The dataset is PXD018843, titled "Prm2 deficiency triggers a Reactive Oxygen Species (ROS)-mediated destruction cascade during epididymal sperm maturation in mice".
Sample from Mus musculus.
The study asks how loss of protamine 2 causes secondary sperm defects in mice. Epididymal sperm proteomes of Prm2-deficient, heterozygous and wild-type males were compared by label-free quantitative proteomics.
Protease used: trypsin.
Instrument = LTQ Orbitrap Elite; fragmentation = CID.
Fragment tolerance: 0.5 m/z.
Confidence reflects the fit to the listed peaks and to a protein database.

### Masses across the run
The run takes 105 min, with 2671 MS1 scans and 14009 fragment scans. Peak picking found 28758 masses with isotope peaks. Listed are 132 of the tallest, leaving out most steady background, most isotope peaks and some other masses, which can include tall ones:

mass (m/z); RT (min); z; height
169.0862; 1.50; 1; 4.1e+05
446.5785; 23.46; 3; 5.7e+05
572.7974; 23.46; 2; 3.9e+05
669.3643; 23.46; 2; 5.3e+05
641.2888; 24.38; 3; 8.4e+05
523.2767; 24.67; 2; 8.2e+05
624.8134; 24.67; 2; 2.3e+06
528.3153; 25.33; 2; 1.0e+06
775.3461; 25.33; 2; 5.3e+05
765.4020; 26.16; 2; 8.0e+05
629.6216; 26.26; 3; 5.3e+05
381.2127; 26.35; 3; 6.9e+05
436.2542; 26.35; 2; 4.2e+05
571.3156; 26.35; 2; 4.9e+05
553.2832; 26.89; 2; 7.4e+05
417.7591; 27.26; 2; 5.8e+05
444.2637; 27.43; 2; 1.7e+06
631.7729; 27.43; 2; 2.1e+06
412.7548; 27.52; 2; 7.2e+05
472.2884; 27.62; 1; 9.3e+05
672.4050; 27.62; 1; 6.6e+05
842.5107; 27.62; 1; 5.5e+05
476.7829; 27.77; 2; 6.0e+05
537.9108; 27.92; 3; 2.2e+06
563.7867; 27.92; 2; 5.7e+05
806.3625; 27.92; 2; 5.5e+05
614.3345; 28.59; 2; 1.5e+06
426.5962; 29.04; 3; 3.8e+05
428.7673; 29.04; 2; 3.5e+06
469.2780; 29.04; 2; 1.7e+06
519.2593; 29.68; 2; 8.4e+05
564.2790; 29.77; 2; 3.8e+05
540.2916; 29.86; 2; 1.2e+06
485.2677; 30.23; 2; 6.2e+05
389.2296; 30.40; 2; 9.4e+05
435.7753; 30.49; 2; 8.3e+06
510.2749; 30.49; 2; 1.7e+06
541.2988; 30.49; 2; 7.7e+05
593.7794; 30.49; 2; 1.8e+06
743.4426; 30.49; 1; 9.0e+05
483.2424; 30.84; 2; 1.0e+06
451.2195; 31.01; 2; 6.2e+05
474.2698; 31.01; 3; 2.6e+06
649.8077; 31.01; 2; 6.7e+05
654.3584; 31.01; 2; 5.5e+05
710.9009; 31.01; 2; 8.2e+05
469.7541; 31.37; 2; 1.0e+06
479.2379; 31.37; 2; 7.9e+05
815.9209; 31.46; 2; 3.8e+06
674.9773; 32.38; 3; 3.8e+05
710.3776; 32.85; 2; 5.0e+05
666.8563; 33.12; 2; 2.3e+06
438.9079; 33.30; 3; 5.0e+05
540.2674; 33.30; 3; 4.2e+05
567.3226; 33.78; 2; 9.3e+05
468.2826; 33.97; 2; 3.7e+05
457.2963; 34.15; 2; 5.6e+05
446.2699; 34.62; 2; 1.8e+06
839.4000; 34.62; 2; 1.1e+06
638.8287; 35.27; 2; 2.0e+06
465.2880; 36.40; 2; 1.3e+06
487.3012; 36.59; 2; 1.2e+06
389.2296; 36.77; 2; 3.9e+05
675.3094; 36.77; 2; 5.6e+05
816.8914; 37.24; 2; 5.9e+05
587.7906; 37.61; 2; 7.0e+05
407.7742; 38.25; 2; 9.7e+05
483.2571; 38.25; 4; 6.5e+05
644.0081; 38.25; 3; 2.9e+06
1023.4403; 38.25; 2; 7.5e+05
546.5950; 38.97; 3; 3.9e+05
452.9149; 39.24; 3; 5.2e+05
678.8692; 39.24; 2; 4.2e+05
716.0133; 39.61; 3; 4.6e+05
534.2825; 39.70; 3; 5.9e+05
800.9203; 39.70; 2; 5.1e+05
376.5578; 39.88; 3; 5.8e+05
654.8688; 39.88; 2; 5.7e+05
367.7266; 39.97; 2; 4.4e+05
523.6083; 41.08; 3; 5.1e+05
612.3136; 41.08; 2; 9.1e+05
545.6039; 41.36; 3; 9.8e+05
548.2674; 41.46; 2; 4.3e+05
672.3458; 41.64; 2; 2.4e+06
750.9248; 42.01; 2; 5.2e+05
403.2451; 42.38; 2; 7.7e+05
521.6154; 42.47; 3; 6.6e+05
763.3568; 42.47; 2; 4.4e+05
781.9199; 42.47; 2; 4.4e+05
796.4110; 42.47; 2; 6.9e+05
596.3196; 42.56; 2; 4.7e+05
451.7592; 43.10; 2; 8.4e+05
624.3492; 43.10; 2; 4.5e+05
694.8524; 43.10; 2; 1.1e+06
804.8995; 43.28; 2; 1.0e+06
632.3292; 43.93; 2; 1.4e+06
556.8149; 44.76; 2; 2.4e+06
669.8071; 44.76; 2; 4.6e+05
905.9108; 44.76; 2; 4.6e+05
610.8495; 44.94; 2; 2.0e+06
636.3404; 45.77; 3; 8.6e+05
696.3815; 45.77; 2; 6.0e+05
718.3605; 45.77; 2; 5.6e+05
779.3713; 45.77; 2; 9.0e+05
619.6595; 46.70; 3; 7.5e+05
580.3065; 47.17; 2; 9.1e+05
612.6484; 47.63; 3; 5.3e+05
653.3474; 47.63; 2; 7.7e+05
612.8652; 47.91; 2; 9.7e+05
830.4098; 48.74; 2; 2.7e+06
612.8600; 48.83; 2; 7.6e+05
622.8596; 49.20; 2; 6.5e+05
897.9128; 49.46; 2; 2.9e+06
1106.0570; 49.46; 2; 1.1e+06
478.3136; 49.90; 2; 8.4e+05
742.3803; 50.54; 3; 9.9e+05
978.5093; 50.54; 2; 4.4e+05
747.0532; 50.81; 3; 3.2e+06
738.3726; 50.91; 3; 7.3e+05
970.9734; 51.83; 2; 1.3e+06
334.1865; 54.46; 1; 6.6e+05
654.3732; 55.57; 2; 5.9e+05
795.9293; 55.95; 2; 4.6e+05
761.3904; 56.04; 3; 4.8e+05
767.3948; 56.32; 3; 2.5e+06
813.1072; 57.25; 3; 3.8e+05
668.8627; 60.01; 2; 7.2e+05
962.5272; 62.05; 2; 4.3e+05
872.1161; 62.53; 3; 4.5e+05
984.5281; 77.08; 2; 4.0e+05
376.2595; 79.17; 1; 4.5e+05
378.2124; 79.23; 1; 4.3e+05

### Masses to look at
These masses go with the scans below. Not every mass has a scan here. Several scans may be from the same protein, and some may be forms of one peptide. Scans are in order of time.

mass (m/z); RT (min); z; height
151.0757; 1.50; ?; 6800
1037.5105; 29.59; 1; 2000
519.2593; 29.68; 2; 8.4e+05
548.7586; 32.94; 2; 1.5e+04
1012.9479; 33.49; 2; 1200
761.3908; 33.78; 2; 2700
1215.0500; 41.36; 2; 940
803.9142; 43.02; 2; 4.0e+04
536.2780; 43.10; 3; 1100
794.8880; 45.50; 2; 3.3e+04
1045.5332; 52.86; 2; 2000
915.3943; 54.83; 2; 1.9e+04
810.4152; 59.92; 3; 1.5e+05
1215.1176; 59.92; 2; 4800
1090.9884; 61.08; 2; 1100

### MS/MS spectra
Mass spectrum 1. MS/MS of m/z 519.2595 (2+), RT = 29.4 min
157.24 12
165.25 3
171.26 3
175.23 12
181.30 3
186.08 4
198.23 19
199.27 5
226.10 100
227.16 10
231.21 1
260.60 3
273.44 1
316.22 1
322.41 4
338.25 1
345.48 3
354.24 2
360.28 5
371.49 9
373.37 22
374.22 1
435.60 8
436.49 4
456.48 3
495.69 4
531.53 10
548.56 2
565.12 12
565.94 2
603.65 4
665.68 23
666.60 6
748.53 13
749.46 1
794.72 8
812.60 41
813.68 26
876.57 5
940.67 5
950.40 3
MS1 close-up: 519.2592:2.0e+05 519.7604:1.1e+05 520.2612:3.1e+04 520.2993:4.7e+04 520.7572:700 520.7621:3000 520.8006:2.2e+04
What it could be:
- PQFTELM[Oxidation]R [high]
Peak assignments: 157.24 -> y1-H2O, 175.23 -> y1, 198.23 -> a2, 226.10 -> b2, 322.41 -> y2, 345.48 -> a3, 373.37 -> b3, 374.22 -> b3+i, 435.60 -> y3, 456.48 -> b4-H2O, 603.65 -> b5, 665.68 -> y5, 666.60 -> y5+i, 794.72 -> y6-H2O, 812.60 -> y6, 813.68 -> y6+i, 940.67 -> y7

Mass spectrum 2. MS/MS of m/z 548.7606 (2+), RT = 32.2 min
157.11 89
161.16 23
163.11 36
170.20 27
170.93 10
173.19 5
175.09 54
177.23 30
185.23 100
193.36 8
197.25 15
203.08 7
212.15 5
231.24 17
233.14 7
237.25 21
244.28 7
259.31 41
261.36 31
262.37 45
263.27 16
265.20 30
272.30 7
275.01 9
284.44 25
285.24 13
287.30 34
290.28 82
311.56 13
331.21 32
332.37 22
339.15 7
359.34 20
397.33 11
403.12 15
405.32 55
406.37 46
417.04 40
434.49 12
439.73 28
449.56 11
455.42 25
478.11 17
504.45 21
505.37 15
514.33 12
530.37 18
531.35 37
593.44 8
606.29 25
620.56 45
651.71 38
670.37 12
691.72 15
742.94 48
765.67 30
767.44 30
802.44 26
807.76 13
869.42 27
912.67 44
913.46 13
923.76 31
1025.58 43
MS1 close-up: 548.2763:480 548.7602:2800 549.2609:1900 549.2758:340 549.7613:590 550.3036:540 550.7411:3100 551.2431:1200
What it could be:
- ALFNM[Oxidation]VDDR [high]
Peak assignments: 157.11 -> a2 or y1-H2O, 175.09 -> y1, 185.23 -> b2, 272.30 -> y2-H2O, 290.28 -> y2, 405.32 -> y3, 504.45 -> y4, 593.44 -> b5, 765.67 -> y6, 912.67 -> y7, 1025.58 -> y8

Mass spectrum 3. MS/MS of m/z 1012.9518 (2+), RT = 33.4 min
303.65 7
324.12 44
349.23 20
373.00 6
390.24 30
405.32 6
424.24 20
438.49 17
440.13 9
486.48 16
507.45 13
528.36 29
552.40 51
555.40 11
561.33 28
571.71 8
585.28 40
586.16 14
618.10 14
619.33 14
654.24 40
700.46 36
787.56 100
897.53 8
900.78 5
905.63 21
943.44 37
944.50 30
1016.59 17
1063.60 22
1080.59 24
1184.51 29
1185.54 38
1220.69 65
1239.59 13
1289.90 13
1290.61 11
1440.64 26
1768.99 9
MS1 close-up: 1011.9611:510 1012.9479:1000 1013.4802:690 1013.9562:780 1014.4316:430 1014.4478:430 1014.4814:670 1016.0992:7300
What it could be:
- GTSVDM[Oxidation]EPEYISDGPQQR [fairly high]
Peak assignments: 528.36 -> y4, 585.28 -> y5, 586.16 -> y5+i, 700.46 -> y6, 787.56 -> y7, 1063.60 -> y9, 1440.64 -> b13

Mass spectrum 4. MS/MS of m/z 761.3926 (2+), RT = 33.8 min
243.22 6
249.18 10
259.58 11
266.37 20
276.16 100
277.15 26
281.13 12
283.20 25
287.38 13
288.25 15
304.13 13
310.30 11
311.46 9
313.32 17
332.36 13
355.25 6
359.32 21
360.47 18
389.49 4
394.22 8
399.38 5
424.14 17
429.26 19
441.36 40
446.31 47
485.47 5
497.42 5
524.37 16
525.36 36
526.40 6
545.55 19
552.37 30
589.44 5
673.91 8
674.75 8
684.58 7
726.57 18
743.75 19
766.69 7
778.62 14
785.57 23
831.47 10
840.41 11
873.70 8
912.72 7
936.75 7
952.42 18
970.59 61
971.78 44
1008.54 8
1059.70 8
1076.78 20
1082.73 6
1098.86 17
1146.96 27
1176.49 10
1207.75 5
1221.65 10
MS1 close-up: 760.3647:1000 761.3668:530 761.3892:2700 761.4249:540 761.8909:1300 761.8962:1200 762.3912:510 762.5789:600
What it could be:
- YLM[Oxidation]QPSLQVNQGK [high]
Peak assignments: 249.18 -> a2, 332.36 -> y3, 424.14 -> b3, 429.26 -> y4-NH3, 446.31 -> y4, 524.37 -> a4, 545.55 -> y5, 552.37 -> b4, 831.47 -> b7-H2O, 873.70 -> y8, 970.59 -> y9, 971.78 -> y9+i, 1059.70 -> b9-NH3, 1076.78 -> b9, 1098.86 -> y10

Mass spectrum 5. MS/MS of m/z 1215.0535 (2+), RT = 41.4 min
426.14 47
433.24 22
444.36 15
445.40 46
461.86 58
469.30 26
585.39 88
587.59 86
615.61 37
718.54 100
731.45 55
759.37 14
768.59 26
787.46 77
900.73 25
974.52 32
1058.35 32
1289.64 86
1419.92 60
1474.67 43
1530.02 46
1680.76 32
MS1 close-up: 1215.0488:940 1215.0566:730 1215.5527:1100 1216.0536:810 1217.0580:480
What it could be:
- LQYGTSVDM[Oxidation]EPEYISDGPQQR [fairly high]
Peak assignments: 444.36 -> b4-H2O, 585.39 -> y5, 731.45 -> b7-H2O, 787.46 -> y7, 900.73 -> y8, 1289.64 -> y11, 1680.76 -> y14

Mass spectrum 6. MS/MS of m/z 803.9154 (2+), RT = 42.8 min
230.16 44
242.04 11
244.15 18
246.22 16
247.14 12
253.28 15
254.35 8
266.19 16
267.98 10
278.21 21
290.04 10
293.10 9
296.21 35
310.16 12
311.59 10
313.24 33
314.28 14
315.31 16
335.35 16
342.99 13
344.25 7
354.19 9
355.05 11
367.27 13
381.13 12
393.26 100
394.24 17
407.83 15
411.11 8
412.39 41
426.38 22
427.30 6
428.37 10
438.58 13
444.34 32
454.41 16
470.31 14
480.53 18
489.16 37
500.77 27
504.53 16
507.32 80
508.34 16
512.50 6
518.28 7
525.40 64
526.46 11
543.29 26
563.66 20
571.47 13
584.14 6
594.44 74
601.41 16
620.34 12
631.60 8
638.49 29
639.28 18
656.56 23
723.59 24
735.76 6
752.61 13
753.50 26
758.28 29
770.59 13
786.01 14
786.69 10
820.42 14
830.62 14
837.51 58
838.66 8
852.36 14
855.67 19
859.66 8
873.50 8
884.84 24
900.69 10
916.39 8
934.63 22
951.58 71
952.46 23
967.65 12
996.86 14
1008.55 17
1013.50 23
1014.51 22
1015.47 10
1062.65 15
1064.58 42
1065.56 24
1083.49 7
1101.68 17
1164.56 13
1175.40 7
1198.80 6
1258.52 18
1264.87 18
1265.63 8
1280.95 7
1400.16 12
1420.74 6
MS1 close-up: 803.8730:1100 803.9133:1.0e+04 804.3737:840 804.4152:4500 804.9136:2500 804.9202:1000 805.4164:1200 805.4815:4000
What it could be:
- SAAITVLNNESNFAR [high]
Peak assignments: 230.16 -> b3, 246.22 -> y2, 315.31 -> a4, 393.26 -> y3, 394.24 -> y3+i, 426.38 -> b5-H2O, 427.30 -> b5-H2O+i, 444.34 -> b5, 489.16 -> y4-H2O, 507.32 -> y4, 508.34 -> y4+i, 525.40 -> b6-H2O, 526.46 -> b6-H2O+i, 543.29 -> b6, 594.44 -> y5, 638.49 -> b7-H2O, 656.56 -> b7, 723.59 -> y6, 752.61 -> b8-H2O, 753.50 -> b8-NH3, 770.59 -> b8, 820.42 -> y7-NH3, 837.51 -> y7, 838.66 -> y7+i, 951.58 -> y8, 952.46 -> y8+i, 1013.50 -> b10, 1064.58 -> y9, 1065.56 -> y9+i, 1083.49 -> b11-NH3, 1264.87 -> y11

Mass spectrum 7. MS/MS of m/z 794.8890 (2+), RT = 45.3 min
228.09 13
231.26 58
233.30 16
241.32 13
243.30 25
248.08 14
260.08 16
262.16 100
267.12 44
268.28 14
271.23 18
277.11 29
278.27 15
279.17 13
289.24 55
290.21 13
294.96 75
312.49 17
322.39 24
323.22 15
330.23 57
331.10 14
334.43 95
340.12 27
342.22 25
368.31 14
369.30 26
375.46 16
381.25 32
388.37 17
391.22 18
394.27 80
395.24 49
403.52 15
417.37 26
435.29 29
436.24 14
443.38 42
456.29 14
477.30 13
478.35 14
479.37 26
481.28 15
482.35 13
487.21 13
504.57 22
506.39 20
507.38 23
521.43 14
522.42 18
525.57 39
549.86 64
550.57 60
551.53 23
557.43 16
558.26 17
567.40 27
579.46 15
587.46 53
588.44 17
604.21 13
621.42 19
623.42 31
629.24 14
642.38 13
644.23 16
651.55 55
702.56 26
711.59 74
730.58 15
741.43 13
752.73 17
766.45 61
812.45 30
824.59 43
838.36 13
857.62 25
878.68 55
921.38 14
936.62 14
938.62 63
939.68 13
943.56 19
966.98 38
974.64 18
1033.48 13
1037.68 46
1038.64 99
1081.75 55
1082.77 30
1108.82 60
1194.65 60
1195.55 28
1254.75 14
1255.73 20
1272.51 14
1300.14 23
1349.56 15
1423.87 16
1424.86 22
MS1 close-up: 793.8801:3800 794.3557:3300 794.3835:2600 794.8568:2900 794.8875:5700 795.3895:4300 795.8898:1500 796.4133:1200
What it could be:
- GYIM[Oxidation]GINLGEGSYAK [high]
Peak assignments: 334.43 -> b3, 525.57 -> y5, 651.55 -> b6, 711.59 -> y7, 766.45 -> y14²⁺, 824.59 -> y8, 878.68 -> b8, 938.62 -> y9, 939.68 -> y9+i, 1108.82 -> y11, 1255.73 -> y12, 1424.86 -> b14-H2O

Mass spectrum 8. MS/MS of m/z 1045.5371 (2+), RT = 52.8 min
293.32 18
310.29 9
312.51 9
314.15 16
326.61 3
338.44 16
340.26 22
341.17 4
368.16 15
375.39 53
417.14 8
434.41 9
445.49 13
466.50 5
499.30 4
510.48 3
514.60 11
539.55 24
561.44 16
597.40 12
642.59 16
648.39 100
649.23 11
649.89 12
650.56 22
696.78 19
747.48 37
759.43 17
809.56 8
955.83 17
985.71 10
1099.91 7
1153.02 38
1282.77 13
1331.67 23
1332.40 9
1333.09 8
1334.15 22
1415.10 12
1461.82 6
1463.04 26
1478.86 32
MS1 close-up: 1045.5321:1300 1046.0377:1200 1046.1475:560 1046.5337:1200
What it could be:
- LLVTGQM[Oxidation]PTEEQVSWLSR [fairly high]
Peak assignments: 375.39 -> y3, 466.50 -> b5-H2O, 561.44 -> y4, 648.39 -> y5, 649.23 -> y5+i, 747.48 -> y6, 759.43 -> b7, 1331.67 -> y11, 1461.82 -> y12-NH3, 1478.86 -> y12

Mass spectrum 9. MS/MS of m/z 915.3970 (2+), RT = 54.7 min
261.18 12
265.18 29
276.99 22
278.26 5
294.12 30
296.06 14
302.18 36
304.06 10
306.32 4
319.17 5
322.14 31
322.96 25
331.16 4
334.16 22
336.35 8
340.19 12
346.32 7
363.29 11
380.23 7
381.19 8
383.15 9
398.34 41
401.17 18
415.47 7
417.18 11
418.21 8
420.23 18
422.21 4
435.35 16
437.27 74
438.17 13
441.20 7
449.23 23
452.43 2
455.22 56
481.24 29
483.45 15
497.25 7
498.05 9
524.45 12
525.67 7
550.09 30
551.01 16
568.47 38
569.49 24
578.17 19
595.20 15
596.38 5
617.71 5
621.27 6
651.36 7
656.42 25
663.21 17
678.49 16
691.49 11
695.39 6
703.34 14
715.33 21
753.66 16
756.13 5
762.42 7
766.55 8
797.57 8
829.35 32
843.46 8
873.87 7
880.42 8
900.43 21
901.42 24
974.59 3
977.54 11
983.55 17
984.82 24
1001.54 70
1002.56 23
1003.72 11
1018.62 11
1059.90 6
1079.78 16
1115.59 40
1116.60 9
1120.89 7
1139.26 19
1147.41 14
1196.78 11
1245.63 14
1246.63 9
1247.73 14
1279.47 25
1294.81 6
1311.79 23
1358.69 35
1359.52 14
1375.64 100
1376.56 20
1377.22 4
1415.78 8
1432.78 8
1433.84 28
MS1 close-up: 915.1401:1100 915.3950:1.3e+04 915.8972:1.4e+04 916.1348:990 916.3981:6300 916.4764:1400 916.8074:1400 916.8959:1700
What it could be:
- LDWSHNFTNM[Oxidation]LGYTD [high]
Peak assignments: 380.23 -> y3-H2O, 398.34 -> y3, 415.47 -> b3, 437.27 -> y4-H2O, 438.17 -> y4-H2O+i, 455.22 -> y4, 568.47 -> y5, 621.27 -> b5-H2O, 715.33 -> y6, 753.66 -> b6, 829.35 -> y7, 900.43 -> b7, 983.55 -> b8-H2O, 1001.54 -> b8, 1002.56 -> b8+i, 1115.59 -> b9, 1116.60 -> b9+i, 1245.63 -> b10-NH3, 1246.63 -> b10-NH3+i, 1358.69 -> b11-NH3, 1359.52 -> b11-NH3+i, 1375.64 -> b11, 1376.56 -> b11+i, 1432.78 -> b12

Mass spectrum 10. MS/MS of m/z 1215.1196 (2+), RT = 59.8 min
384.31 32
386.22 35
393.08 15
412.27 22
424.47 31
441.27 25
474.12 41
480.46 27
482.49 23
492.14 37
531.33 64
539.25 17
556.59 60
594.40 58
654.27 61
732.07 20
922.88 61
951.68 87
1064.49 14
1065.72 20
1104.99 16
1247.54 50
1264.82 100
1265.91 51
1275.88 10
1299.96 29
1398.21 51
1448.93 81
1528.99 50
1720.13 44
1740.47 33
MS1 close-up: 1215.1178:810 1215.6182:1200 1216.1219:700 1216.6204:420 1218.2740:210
Compared with scan 6, the neutral mass is about 822.41 Da heavier. The peaks in common include that scan's y3, y5, y8, y9 and y11.
What it could be:
- LHPM[Oxidation]SQLSAAITVLNNESNFAR [fairly high]
Peak assignments: 393.08 -> y3, 594.40 -> y5, 951.68 -> y8, 1064.49 -> y9, 1264.82 -> y11, 1265.91 -> y11+i, 1448.93 -> y13, 1720.13 -> y16

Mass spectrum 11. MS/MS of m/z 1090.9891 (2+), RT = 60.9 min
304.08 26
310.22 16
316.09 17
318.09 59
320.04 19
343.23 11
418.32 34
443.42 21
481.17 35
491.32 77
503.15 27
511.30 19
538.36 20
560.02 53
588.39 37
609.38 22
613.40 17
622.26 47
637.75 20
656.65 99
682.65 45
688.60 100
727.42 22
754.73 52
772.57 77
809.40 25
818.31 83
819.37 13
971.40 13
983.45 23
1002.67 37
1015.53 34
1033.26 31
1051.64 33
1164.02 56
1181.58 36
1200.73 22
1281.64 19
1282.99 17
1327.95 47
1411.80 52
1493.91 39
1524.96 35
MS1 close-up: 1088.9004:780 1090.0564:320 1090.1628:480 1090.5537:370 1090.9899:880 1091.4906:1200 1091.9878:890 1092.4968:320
What it could be: unidentified

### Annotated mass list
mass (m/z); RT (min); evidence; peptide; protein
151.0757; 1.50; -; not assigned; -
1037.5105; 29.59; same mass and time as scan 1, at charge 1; PQFTELM[Oxidation]R; Cs
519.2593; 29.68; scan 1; PQFTELM[Oxidation]R; Cs
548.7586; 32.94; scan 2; ALFNM[Oxidation]VDDR; Nt5c1b
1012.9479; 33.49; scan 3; GTSVDM[Oxidation]EPEYISDGPQQR; Nt5c1b
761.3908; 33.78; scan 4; YLM[Oxidation]QPSLQVNQGK; Lancl1
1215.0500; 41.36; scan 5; LQYGTSVDM[Oxidation]EPEYISDGPQQR; Nt5c1b
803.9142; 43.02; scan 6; SAAITVLNNESNFAR; a variant or close relative of Cs
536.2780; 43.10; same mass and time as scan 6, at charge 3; SAAITVLNNESNFAR; a variant or close relative of Cs
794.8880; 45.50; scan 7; GYIM[Oxidation]GINLGEGSYAK; Tssk1b
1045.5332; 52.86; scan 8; LLVTGQM[Oxidation]PTEEQVSWLSR; Cs
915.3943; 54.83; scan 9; LDWSHNFTNM[Oxidation]LGYTD; Cs
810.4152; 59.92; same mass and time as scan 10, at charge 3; LHPM[Oxidation]SQLSAAITVLNNESNFAR; a variant or close relative of Cs
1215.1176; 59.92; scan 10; LHPM[Oxidation]SQLSAAITVLNNESNFAR; a variant or close relative of Cs
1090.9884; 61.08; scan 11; not assigned; -

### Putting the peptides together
- Scans 1, 6, 8, 9 and 10: 5 peptides of Citrate synthase, mitochondrial (Cs, Q9CZU6) or of its close relatives.
- Scans 2, 3 and 5: 3 peptides of Cytosolic 5'-nucleotidase 1B (Nt5c1b, Q91YE9). These scans cover residues 209-229 and 277-285 of its 573 residues.